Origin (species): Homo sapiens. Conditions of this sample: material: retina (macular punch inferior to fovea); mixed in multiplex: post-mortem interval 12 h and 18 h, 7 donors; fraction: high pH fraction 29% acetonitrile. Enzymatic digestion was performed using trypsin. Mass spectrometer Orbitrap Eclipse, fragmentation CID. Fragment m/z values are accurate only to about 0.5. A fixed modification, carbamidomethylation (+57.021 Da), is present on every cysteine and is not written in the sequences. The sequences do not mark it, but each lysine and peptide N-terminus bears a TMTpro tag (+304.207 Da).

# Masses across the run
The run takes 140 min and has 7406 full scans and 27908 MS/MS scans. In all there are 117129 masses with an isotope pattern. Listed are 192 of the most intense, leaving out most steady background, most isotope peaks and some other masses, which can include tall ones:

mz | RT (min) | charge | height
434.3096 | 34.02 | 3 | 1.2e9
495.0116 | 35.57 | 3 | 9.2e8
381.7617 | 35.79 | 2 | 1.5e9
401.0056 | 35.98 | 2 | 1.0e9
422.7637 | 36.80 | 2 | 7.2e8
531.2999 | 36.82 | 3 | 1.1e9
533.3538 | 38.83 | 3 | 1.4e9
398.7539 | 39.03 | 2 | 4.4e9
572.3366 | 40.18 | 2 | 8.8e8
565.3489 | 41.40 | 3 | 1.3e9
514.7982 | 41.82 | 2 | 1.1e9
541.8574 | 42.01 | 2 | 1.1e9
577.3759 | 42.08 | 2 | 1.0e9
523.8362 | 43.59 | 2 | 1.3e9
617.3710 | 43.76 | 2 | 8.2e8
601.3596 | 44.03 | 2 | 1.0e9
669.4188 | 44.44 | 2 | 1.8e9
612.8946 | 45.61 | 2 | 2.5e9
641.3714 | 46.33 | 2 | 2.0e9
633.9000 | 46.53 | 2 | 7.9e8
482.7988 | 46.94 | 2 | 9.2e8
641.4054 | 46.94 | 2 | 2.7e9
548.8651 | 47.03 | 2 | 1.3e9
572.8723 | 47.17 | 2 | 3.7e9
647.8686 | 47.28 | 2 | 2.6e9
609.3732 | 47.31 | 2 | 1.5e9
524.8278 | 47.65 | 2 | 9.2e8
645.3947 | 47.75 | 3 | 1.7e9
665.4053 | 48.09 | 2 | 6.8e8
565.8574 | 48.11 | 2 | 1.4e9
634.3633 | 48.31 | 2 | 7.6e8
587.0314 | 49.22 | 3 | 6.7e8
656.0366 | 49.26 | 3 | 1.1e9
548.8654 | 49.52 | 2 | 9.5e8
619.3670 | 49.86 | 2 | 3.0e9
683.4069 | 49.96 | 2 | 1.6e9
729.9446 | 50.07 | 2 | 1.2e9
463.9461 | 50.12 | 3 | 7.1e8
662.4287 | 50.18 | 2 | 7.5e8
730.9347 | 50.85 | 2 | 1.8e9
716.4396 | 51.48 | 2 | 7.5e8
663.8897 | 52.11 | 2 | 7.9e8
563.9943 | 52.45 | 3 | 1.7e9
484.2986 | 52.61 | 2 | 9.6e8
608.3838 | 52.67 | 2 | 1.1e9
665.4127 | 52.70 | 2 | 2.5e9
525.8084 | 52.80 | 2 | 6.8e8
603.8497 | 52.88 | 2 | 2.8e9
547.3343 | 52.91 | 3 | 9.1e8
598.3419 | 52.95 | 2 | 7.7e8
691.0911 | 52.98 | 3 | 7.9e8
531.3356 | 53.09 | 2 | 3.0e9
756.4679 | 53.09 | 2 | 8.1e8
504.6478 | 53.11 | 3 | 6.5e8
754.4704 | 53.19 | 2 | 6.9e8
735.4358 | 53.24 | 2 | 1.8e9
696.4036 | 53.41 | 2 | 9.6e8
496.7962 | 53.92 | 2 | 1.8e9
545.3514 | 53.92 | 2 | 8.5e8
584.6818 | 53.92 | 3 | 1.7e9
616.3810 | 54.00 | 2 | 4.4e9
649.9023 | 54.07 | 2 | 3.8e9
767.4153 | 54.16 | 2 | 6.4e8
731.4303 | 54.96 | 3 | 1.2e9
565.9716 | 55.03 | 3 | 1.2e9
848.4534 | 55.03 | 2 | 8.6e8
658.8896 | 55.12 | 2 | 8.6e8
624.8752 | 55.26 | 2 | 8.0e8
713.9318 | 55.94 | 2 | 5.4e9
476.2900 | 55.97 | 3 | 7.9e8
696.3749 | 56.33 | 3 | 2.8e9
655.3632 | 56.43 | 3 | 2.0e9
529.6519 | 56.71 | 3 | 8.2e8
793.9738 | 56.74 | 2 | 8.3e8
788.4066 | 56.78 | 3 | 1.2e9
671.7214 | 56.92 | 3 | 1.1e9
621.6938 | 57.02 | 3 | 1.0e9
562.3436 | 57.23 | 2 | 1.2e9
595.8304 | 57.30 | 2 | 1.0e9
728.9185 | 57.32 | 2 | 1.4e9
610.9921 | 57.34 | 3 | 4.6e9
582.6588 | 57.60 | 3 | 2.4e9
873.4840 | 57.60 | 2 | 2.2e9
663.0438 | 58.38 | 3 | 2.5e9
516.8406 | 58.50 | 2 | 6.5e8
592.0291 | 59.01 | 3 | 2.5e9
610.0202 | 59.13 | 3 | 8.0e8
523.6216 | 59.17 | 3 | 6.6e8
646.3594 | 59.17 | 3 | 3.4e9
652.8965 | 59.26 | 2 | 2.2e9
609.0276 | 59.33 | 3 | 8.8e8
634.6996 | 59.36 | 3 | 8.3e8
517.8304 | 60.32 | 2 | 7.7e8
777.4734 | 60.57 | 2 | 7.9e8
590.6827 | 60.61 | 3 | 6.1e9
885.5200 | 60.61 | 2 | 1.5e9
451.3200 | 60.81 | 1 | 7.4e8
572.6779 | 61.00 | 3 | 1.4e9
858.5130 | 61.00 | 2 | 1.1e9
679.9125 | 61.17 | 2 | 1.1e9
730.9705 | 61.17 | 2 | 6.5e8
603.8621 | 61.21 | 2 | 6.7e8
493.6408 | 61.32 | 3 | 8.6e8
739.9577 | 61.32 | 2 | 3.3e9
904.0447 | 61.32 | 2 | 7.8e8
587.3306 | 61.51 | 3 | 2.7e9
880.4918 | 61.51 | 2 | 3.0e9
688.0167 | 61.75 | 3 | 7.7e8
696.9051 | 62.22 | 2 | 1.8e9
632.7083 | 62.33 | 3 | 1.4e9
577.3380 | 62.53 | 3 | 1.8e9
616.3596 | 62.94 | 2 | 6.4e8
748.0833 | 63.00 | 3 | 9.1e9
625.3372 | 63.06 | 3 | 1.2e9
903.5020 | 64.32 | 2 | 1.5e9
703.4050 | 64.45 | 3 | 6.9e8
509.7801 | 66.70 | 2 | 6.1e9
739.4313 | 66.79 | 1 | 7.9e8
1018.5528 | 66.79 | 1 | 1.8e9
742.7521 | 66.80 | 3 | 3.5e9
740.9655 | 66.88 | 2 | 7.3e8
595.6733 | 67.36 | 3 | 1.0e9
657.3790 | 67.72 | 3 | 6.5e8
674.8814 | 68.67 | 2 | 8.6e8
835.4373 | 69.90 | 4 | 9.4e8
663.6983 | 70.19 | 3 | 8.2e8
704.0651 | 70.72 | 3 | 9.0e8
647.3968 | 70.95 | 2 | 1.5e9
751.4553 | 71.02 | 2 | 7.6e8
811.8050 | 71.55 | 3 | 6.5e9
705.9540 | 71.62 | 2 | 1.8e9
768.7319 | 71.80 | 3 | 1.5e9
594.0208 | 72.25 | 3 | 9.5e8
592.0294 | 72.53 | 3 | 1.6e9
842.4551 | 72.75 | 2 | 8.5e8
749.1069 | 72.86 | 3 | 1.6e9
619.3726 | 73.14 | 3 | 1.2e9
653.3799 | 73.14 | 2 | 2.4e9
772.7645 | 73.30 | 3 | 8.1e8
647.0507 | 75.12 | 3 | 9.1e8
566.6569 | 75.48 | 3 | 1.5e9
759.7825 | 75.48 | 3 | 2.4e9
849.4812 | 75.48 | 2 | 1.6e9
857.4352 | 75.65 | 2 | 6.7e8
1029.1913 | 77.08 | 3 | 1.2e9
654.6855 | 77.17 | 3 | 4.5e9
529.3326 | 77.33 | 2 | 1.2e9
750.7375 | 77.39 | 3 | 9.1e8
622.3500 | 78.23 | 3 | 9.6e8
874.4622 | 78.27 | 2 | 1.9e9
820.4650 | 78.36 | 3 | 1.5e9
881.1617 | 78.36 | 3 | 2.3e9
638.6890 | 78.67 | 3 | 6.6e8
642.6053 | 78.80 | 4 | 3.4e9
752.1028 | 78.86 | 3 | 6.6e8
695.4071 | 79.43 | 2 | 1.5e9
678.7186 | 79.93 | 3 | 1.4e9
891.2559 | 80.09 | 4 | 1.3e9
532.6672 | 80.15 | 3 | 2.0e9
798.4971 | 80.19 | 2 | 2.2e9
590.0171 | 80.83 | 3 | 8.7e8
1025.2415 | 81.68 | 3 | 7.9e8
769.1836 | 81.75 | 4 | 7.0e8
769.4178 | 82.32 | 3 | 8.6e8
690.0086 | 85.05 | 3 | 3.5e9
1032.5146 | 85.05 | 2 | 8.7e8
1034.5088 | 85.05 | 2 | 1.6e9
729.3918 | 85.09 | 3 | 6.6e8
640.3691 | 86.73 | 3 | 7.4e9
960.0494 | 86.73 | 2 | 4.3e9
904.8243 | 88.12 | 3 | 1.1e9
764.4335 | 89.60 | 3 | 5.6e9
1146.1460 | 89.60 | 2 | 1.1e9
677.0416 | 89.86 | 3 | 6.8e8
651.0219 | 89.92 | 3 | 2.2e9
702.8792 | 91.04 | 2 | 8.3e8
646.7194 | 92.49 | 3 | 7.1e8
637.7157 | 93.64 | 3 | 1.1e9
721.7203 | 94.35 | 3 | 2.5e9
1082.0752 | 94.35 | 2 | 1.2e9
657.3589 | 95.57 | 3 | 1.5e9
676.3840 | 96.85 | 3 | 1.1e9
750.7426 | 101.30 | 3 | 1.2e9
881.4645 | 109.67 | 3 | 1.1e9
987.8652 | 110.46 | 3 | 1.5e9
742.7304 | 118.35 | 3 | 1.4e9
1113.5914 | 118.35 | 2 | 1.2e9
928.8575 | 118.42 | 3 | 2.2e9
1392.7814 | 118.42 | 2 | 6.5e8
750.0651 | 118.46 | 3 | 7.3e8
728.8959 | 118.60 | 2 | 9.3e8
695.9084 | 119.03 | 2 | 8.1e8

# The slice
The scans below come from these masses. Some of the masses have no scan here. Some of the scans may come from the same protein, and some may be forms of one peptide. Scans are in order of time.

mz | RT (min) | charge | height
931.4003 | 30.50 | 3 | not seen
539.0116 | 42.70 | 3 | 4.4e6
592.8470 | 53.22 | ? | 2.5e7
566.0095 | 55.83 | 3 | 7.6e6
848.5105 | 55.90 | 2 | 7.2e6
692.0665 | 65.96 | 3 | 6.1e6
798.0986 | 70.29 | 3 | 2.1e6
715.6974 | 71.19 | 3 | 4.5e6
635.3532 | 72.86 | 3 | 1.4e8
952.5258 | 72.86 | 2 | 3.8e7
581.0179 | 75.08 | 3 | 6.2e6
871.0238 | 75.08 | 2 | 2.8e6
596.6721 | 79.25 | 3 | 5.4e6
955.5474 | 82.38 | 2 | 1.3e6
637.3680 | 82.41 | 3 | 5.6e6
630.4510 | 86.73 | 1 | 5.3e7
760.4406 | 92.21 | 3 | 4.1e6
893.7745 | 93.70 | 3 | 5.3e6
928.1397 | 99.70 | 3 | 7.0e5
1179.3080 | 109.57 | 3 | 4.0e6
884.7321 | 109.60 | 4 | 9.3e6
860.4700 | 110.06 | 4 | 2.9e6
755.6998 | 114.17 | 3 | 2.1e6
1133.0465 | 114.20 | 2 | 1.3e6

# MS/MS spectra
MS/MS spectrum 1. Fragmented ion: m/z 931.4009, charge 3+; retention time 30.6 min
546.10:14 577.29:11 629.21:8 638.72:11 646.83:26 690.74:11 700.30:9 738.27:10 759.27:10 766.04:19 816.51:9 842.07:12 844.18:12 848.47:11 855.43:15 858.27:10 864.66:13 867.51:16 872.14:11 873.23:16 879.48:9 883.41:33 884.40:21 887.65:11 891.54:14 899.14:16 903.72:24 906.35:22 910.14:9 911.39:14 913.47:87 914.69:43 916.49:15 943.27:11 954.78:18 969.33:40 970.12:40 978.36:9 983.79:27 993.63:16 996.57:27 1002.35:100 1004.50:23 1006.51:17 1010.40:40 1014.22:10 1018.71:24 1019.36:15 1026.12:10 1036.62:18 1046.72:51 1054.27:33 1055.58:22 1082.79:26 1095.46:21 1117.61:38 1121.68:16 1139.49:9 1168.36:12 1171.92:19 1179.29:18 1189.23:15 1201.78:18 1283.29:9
Assigned peaks: -
Best candidate: no peptide assigned

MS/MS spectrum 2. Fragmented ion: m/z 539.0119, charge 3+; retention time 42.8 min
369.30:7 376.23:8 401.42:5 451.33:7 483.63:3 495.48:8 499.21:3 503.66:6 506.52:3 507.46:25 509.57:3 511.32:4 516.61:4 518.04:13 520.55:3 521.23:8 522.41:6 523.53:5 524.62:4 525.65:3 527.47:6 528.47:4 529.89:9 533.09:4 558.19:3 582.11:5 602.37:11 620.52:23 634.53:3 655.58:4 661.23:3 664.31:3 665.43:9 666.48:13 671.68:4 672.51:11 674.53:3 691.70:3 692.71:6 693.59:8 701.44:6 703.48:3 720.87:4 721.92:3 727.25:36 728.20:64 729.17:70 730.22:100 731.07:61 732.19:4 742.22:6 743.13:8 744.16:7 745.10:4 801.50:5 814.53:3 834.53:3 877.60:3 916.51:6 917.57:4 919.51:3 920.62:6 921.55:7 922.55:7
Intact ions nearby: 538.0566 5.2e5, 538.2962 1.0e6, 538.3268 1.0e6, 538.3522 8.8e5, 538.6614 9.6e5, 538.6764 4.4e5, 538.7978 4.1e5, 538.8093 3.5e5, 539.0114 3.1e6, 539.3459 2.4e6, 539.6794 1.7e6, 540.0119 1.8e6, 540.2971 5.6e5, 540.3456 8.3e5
Assigned peaks: b1 376.23; y6++ 507.46; b3 602.37; y8++ 620.52; b7++ 672.51; b4 701.44; y4 801.50; b5 814.53
Best candidate: APEVLPKPR (0.45)

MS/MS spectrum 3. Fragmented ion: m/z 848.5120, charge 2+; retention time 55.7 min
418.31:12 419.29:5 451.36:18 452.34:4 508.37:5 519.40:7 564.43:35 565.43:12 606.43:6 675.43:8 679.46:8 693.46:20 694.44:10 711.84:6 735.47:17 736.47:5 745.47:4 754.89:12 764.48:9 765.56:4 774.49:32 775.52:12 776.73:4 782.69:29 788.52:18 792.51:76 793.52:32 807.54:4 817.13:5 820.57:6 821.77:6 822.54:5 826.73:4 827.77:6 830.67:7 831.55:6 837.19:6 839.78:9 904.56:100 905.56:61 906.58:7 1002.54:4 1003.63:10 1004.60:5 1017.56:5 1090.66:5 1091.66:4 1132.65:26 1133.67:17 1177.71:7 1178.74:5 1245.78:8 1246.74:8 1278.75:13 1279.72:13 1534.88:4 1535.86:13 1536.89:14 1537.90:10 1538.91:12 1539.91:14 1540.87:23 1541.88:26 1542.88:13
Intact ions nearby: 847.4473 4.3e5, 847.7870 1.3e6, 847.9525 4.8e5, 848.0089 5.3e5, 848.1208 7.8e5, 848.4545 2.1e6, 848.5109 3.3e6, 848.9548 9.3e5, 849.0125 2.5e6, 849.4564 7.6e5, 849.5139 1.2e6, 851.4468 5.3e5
Assigned peaks: b1 418.31; b1 M+1 419.29; y1 451.36; y1 M+1 452.34; b2 519.40; y2 564.43; y2 M+1 565.43; b3 606.43; b4-H2O 675.43; y3 679.46; b4 693.46; b4 M+1 694.44; a5 764.48; b5-H2O 774.49; b5-H2O M+1 775.52; b5 792.51; b5 M+1 793.52; y5 807.54; precursor-H2O++ 839.78; y6 904.56; y6 M+1 905.56; y7 1003.63; y7 M+1 1004.60; b8 1017.56; y8 1090.66; y8 M+1 1091.66; b9 1132.65; b9 M+1 1133.67; y9 1177.71; y9 M+1 1178.74; b10 1245.78; b10 M+1 1246.74; y10 1278.75; y10 M+1 1279.72
Best candidate: LTSSVPGADIK (0.99)

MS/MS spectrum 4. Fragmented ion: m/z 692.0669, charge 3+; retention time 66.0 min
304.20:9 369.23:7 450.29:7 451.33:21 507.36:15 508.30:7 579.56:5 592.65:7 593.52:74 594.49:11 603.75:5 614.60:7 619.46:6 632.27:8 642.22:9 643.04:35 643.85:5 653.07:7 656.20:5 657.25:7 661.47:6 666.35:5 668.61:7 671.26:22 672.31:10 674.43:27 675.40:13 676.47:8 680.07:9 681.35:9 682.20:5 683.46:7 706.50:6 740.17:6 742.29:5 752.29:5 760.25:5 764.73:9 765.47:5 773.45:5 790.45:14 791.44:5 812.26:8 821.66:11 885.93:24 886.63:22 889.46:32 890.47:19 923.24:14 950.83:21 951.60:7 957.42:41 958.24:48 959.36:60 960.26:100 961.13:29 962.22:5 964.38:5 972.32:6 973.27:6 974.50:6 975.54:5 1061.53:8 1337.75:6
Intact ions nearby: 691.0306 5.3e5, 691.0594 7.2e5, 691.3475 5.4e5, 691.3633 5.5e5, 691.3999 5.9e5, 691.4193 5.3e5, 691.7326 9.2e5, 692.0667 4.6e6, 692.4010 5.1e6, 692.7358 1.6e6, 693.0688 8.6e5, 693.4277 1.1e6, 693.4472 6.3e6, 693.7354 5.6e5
Assigned peaks: y2 304.20; b1++ 369.23; b3++ 507.36; b5++ 593.52; b6++ 643.04; b8++ 764.73; y6 790.45; y6 M+1 791.44; b9++ 821.66; b10++ 885.93; y7 889.46; y7 M+1 890.47; b11++ 950.83; y9 1061.53; y11 1337.75
Best candidate: KLYGDVPFIEER (0.99)

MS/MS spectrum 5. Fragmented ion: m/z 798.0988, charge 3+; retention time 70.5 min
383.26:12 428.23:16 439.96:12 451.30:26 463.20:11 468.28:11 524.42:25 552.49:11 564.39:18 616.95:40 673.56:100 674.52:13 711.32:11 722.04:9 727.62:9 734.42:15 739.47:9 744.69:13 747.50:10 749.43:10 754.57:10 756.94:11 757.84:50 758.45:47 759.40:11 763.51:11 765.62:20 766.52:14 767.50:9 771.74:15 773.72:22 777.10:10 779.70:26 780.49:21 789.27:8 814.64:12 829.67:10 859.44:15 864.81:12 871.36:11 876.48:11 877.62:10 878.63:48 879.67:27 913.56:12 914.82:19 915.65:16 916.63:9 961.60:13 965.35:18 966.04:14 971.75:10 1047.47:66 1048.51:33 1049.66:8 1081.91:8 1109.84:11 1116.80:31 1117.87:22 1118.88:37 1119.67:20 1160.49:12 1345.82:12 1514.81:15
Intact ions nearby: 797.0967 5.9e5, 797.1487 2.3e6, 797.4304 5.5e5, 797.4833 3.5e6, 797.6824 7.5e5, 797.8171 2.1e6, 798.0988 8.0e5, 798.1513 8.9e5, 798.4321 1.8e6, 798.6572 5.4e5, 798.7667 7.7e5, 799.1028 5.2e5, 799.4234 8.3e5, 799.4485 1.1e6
Assigned peaks: b4++ 383.26; b5++ 439.96; y3 463.20; y8++ 524.42; b7++ 552.49; b8++ 616.95; b9++ 673.56; b10++ 722.04; b4-H2O 747.50; y12++ 757.84; b4 765.62; y13++ 814.64; b12++ 859.44; y14++ 871.36; b5 878.63; b5 M+1 879.67; b14++ 966.04; y8 1047.47; y8 M+1 1048.51; b16++ 1109.84; y9 1160.49; b9 1345.82; y12 1514.81
Best candidate: HPLILPQELPCDLVCQR (0.99)

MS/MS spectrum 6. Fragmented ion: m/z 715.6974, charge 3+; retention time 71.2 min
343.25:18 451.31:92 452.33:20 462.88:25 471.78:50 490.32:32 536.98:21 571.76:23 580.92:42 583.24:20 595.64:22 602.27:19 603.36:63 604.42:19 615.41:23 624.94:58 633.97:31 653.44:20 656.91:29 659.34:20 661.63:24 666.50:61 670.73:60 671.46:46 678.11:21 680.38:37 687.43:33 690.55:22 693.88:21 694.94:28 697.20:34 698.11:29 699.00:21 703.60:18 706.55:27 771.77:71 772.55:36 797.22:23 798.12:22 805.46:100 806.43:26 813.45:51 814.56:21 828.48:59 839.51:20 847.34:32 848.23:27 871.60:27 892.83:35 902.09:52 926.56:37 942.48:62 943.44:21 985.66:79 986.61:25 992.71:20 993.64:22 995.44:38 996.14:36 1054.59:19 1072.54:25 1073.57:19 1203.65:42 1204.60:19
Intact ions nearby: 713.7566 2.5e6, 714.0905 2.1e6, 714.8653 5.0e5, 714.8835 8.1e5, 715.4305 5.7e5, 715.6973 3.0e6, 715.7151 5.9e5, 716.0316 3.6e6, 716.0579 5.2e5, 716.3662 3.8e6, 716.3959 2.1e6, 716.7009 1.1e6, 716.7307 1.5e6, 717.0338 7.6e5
Assigned peaks: y3 343.25; y8-H2O++ 462.88; y8++ 471.78; y4 490.32; y10++ 580.92; b8++ 602.27; y5 603.36; y5 M+1 604.42; b3 666.50; b9++ 670.73; b11++ 771.77; y7 805.46; y7 M+1 806.43; b4 813.45; b4 M+1 814.56; b12++ 828.48; y15++ 871.60; b13++ 902.09; y8 942.48; y8 M+1 943.44; b6 985.66; b6 M+1 986.61; b7-H2O 1054.59; b7 1072.54; b8 1203.65; b8 M+1 1204.60
Best candidate: VVYFGDSMHSDIFPAR (0.99)

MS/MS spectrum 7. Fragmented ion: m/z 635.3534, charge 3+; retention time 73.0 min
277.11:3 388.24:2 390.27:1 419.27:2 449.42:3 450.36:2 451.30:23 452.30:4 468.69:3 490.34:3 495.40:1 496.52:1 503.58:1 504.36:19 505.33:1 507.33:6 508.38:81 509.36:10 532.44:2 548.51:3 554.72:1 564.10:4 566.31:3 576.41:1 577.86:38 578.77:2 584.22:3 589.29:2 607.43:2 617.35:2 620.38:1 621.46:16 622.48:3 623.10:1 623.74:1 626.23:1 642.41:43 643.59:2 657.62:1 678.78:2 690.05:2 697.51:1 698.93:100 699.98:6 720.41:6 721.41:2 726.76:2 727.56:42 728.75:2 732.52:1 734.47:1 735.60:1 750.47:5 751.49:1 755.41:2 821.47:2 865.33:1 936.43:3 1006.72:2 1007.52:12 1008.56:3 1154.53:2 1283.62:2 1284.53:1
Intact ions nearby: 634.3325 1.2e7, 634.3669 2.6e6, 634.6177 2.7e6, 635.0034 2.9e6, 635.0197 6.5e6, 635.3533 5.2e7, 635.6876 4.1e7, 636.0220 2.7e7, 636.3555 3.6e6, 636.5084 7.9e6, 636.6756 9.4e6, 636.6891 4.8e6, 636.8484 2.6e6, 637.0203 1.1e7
Assigned peaks: b1 419.27; y5++ 449.42; y1 451.30; y1 M+1 452.30; b6++ 468.69; y2-H2O 490.34; a2 or b7++ 504.36; y2 508.38; y2 M+1 509.36; b8++ 577.86; y3 621.46; y3 M+1 622.48; b9++ 642.41; b10-H2O++ 690.05; b10++ 698.93; b4 720.41; b4 M+1 721.41; b11++ 727.56; y4 750.47; y4 M+1 751.49; b6 936.43; b7 1007.52; b7 M+1 1008.56; b9 1283.62; b9 M+1 1284.53
Best candidate: NLGMTDAFELGK (0.99)

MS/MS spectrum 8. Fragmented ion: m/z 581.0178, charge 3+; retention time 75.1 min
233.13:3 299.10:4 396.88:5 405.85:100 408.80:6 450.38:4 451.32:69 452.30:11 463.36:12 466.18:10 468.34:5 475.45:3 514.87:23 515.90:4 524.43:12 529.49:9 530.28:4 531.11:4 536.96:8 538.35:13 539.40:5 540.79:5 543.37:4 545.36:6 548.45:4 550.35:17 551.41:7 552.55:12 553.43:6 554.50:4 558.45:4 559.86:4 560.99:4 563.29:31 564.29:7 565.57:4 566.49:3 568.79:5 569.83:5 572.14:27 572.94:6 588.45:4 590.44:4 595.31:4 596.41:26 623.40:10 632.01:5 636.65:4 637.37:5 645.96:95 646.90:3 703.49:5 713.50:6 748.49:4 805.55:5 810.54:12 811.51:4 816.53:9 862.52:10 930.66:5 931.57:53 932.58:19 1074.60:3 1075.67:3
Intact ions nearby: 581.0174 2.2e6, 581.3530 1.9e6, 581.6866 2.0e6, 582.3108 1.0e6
Assigned peaks: y4++ 405.85; b5++ 408.80; y1 451.32; y1 M+1 452.30; y5++ 463.36; b6++ 466.18; b2 475.45; b7++ 514.87; y2 550.35; y2 M+1 551.41; b3 588.45; b8++ 596.41; b9++ 645.96; b4 703.49; y3 713.50; y4 810.54; y4 M+1 811.51; b5 816.53; b6 931.57; b6 M+1 932.58
Best candidate: VALDLDPYVK (0.99)

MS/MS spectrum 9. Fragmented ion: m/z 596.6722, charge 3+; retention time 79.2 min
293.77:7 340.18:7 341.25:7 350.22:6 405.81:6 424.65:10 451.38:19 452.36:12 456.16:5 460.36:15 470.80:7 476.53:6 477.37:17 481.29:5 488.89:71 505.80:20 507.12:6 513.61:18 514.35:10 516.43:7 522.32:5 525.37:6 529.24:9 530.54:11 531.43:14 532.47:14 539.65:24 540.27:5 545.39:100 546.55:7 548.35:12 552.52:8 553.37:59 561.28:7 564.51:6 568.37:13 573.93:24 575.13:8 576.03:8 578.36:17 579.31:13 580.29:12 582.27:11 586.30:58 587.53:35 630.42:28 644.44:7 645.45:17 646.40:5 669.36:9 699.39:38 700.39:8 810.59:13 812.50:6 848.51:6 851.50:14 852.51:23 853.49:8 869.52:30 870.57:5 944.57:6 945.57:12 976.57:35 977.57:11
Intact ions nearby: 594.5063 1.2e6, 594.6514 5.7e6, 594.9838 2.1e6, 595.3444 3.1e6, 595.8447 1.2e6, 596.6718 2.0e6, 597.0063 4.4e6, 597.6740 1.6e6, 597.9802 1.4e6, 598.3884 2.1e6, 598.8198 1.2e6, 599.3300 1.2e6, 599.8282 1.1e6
Assigned peaks: y5++ 293.77; y6++ 350.22; y9++ 470.80; b7++ 488.89; b8++ 545.39; a3 578.36; y5 586.30; y6 699.39; y6 M+1 700.39; y7 812.50; b5 848.51; y8-H2O 851.50; y8-NH3 852.51; y8-NH3 M+1 853.49; y8 869.52; y8 M+1 870.57; b7 976.57; b7 M+1 977.57
Best candidate: LGMLEAGILPQEGR (0.90)

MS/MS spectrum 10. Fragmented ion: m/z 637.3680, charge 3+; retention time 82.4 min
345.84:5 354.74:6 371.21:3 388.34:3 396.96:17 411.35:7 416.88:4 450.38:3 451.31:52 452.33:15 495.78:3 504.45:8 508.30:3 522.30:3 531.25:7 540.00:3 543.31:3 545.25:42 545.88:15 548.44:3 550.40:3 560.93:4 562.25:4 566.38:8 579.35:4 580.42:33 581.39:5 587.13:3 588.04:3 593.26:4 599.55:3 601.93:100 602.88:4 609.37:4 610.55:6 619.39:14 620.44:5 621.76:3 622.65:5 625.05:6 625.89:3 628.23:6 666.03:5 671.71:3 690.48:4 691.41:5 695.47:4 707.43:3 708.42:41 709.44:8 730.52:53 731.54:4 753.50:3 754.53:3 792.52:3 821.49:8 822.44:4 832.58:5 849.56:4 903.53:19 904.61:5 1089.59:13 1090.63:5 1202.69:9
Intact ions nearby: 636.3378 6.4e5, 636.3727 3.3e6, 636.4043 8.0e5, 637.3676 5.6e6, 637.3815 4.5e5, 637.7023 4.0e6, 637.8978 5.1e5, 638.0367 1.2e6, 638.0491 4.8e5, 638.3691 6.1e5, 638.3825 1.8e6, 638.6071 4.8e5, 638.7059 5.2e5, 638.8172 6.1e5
Assigned peaks: y1 451.31; y5++ 504.45; y6++ 540.00; b7++ 545.25; y2 580.42; y2 M+1 581.39; b8++ 601.93; y3-NH3 691.41; y3 708.42; y3 M+1 709.44; b10++ 730.52; y4 821.49; y4 M+1 822.44; b5 832.58; b6 903.53; b6 M+1 904.61; b7 1089.59; b7 M+1 1090.63; b8 1202.69
Best candidate: VDLAEAWIQEK (0.99)

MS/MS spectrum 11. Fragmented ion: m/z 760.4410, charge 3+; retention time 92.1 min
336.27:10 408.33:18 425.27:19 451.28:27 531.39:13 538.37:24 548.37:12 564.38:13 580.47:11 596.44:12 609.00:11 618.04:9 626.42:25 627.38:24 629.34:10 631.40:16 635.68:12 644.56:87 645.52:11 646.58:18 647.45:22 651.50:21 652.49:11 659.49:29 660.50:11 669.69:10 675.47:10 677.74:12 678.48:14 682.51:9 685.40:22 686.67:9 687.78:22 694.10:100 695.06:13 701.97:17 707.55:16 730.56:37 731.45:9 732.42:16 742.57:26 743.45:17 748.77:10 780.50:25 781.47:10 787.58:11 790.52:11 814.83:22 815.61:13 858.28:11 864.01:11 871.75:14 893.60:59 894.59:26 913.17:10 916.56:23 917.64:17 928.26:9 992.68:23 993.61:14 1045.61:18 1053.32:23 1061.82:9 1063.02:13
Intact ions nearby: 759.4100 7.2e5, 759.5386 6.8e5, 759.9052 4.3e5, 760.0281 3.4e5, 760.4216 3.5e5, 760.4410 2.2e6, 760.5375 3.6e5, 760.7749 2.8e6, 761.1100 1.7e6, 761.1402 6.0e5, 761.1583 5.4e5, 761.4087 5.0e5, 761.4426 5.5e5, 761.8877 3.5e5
Assigned peaks: y3 425.27; b2 531.39; y4 538.37; b8++ 580.47; y10++ 618.04; b9++ 644.56; y5 651.50; y5 M+1 652.49; b3 659.49; b3 M+1 660.50; y11++ 682.51; b10++ 694.10; b4 730.56; b4 M+1 731.45; y6 780.50; y6 M+1 781.47; b5 787.58; b13++ 871.75; y7 893.60; y7 M+1 894.59; b6 916.56; b6 M+1 917.64; b14++ 928.26; y8 992.68; y8 M+1 993.61; b7 1045.61; b16++ 1053.32
Best candidate: LLQAGEENQVLELLIHR (0.99)

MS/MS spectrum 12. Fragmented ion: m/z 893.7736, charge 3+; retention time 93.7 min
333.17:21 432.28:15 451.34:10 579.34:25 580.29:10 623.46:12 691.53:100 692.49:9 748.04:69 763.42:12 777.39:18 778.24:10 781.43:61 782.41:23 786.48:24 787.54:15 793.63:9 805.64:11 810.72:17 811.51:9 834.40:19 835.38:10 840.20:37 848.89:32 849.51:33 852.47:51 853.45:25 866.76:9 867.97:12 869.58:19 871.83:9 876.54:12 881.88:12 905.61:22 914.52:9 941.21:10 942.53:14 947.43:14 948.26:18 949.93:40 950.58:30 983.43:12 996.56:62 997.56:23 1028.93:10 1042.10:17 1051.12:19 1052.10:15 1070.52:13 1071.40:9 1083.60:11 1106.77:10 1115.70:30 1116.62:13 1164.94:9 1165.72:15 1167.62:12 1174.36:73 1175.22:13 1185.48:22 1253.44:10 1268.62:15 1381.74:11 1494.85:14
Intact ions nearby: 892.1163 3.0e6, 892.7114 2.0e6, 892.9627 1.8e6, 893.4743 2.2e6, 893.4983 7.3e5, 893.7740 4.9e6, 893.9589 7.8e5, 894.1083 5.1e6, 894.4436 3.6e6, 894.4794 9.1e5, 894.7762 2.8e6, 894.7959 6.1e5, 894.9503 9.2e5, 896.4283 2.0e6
Assigned peaks: y3 333.17; y4 432.28; y5 579.34; y5 M+1 580.29; b10++ 691.53; b11++ 748.04; y7-H2O 763.42; y7 781.43; y7 M+1 782.41; b12++ 805.64; y8-H2O 834.40; b13-H2O++ 840.20; b13++ 848.89; y8 852.47; y8 M+1 853.45; b14-H2O++ 905.61; b14++ 914.52; b15-H2O++ 941.21; b15++ 949.93; y9 983.43; b6 996.56; b6 M+1 997.56; b17-H2O++ 1042.10; b17++ 1051.12; y10 1070.52; y10 M+1 1071.40; b7 1083.60; b18-H2O++ 1115.70; b19++ 1174.36; y11 1185.48; b21++ 1253.44; b9 1268.62; b10 1381.74; b11 1494.85
Best candidate: LCDFGVSGQLIDSMAN[+0.9840]SFVGTR (0.90)

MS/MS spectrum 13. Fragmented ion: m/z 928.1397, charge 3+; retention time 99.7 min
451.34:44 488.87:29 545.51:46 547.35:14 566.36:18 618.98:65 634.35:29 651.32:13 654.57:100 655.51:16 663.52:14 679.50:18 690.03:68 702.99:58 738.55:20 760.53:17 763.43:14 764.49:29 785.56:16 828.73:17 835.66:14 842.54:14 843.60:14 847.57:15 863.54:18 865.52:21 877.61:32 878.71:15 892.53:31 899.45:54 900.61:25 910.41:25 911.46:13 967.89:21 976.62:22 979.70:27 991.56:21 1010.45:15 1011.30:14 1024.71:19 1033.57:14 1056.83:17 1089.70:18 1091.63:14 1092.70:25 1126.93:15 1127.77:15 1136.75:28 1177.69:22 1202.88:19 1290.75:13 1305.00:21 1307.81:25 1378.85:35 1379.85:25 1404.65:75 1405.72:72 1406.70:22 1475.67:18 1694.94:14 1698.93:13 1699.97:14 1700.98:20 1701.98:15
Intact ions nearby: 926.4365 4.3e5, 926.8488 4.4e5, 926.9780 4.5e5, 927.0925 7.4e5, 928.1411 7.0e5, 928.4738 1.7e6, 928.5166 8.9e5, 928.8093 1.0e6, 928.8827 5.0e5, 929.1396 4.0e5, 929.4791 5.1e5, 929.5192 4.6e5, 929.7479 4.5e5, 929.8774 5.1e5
Assigned peaks: b8++ 545.51; y3 547.35; b9++ 618.98; y4 634.35; y10++ or b10++ 654.57; b4 663.52; b11++ 690.03; y11++ 702.99; y12++ or b12++ 738.55; y5 763.43; y14++ 847.57; b6 863.54; b7 976.62; b17++ 1010.45; b8 1089.70; y8 1091.63; b20-H2O++ 1202.88; b21++ 1305.00; b10 1307.81; b11 1378.85; b11 M+1 1379.85; y11 1404.65; y11 M+1 1405.72; y12 1475.67
Best candidate: LTSGAEILFAAPSEEQAESWWR (0.99)

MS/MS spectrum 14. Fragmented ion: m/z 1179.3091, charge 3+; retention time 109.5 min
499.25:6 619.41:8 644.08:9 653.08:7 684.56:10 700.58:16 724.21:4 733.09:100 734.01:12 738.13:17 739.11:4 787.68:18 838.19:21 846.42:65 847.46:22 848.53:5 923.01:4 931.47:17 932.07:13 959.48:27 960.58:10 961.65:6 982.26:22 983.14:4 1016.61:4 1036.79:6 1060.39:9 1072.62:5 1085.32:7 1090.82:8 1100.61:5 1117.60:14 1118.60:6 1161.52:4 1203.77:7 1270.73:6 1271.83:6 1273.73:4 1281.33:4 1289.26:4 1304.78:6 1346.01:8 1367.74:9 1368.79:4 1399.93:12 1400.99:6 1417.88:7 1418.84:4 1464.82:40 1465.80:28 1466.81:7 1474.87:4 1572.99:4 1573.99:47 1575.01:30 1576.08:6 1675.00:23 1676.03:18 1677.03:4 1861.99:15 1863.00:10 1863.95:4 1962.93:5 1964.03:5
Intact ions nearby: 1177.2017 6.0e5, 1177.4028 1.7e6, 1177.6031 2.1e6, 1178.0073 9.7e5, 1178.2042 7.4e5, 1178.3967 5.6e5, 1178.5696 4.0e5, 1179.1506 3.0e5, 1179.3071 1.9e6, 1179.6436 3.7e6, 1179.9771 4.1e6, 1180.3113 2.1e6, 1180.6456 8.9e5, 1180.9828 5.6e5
Assigned peaks: y12++ 684.56; y13++ 733.09; b11++ 738.13; b12++ 787.68; b13++ 838.19; y7 846.42; y7 M+1 847.46; b5 848.53; y17++ 931.47; y8 959.48; y8 M+1 960.58; b6 961.65; y18++ 982.26; b17++ 1036.79; y20++ 1060.39; b18++ 1085.32; b7 1090.82; b8 1203.77; y11 1270.73; b22++ 1289.26; b9 1304.78; b23++ 1346.01; y12 1367.74; y12 M+1 1368.79; b10-H2O 1399.93; b10-H2O M+1 1400.99; b10 1417.88; b10 M+1 1418.84; y13 1464.82; y13 M+1 1465.80; b11 1474.87; b12 1573.99; b12 M+1 1575.01; b13 1675.00; b13 M+1 1676.03; y17 1861.99; y17 M+1 1863.00; y18 1962.93; y18 M+1 1964.03
Best candidate: LLTDTLELTLGVTPEGNPPPTLLPSQETER (0.99)

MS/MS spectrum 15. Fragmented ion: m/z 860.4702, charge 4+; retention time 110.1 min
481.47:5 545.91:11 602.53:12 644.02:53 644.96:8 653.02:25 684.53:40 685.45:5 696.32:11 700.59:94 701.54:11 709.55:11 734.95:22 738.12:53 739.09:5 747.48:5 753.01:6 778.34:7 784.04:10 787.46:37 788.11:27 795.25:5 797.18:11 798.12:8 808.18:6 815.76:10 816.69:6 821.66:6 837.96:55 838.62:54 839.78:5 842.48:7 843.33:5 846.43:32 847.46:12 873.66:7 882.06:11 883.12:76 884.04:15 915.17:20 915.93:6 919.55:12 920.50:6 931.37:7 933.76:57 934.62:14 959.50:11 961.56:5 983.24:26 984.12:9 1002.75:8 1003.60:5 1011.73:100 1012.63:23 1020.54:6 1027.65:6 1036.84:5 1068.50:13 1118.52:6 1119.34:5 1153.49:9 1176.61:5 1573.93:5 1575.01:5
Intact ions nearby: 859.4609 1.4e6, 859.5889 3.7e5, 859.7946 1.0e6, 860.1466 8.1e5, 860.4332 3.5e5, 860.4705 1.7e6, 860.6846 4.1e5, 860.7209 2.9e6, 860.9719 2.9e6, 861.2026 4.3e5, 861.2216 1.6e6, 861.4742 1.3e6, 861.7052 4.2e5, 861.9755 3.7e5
Assigned peaks: b7++ 545.91; b8++ 602.53; b9++ 653.02; y12++ 684.53; b10++ 709.55; b11++ 738.12; b4 747.48; b12++ 787.46; b13++ 837.96; y7 846.43; y7 M+1 847.46; y16++ 883.12; y17++ 933.76; y8 959.50; b6 961.56; y18++ 983.24; y19-H2O++ 1002.75; y19++ 1011.73; b17-H2O++ 1027.65; b17++ 1036.84; y20++ 1068.50; y21++ 1118.52; b12 1573.93; b12 M+1 1575.01
Best candidate: LLTDTLELTLGVTPEGNPPTLLPSQETER (0.90)

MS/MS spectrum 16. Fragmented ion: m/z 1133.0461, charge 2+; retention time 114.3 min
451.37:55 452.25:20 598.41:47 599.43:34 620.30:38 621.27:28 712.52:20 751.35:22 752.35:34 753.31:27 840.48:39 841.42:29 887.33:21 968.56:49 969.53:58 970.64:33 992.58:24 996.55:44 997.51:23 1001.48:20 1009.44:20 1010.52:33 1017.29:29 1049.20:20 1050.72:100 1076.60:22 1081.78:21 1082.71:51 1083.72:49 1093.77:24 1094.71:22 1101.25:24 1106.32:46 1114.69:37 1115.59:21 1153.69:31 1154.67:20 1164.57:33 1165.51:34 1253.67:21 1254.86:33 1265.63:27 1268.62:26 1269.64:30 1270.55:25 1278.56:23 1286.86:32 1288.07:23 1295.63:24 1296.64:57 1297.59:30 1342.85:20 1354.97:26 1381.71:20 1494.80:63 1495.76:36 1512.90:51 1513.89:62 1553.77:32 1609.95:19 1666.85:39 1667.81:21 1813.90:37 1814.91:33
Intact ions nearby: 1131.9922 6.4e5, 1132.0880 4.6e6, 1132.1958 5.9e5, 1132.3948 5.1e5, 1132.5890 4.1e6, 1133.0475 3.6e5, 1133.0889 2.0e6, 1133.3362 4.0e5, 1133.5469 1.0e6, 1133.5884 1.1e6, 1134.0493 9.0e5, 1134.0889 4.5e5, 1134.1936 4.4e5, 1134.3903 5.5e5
Compared with scan 12, the neutral mass is about 414.22 Da lighter. Recurring here: scan 12's b6, b9, b10 and b11.
Assigned peaks: b4 840.48; a6 968.56; b6 996.55; b9 1268.62; y12 1269.64; y12 M+1 1270.55; b10 1381.71; b11 1494.80; b11 M+1 1495.76; b12 1609.95
Best candidate: LCDFGVSGQLIDSMANSF (0.90)

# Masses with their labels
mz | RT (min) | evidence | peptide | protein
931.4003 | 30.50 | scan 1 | unknown | -
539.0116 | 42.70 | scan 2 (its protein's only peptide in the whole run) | APEVLPKPR (only a guess) | COX6C, if the peptide is right (rests on one peptide)
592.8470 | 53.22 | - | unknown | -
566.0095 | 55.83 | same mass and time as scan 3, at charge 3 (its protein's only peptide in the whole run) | LTSSVPGADIK | IQSEC1 (rests on one peptide)
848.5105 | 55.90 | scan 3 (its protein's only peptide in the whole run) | LTSSVPGADIK | IQSEC1 (rests on one peptide)
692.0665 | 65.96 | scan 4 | KLYGDVPFIEER | CTPS2
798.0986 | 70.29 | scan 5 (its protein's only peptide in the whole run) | HPLILPQELPCDLVCQR | NUDT18 (rests on one peptide)
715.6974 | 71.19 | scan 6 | VVYFGDSMHSDIFPAR | NT5DC1
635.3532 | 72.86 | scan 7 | NLGMTDAFELGK | SERPINB6
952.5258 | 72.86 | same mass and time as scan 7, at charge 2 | NLGMTDAFELGK | SERPINB6
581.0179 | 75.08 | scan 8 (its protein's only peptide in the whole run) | VALDLDPYVK | SNAPIN (rests on one peptide)
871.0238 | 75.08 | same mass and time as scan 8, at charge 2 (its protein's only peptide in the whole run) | VALDLDPYVK | SNAPIN (rests on one peptide)
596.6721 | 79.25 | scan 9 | LGMLEAGILPQEGR | SPTBN5
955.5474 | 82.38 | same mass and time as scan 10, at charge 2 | VDLAEAWIQEK | SPTBN5
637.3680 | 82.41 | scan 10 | VDLAEAWIQEK | SPTBN5
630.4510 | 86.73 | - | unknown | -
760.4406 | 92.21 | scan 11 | LLQAGEENQVLELLIHR | MED4
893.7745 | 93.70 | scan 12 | LCDFGVSGQLIDSMAN[+0.9840]SFVGTR | MAP2K1 (or a close relative)
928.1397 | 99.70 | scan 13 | LTSGAEILFAAPSEEQAESWWR | SPTBN5
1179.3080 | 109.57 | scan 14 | LLTDTLELTLGVTPEGNPPPTLLPSQETER | RIC8A
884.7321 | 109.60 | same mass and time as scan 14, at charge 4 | LLTDTLELTLGVTPEGNPPPTLLPSQETER | RIC8A
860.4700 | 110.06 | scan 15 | LLTDTLELTLGVTPEGNPPTLLPSQETER | a variant or close relative of RIC8A
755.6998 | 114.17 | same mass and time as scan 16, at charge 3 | LCDFGVSGQLIDSMANSF | MAP2K1 (or a close relative)
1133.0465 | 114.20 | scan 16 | LCDFGVSGQLIDSMANSF | MAP2K1 (or a close relative)

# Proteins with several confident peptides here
- Scans 9, 10 and 13: 3 peptides of Spectrin beta chain, non-erythrocytic 5 (SPTBN5, Q9NRC6). These scans cover residues 469-482, 2264-2274 and 3613-3634 of its 3674 residues.
- Scans 12 and 16: 2 peptides of Dual specificity mitogen-activated protein kinase kinase 1 (MAP2K1, Q02750). These scans cover residues 206-227 of its 393 residues. Each could also come from a close relative.
- Scans 14 and 15: 2 peptides of Chaperone Ric-8A (RIC8A, Q9NPQ8) or of its close relatives.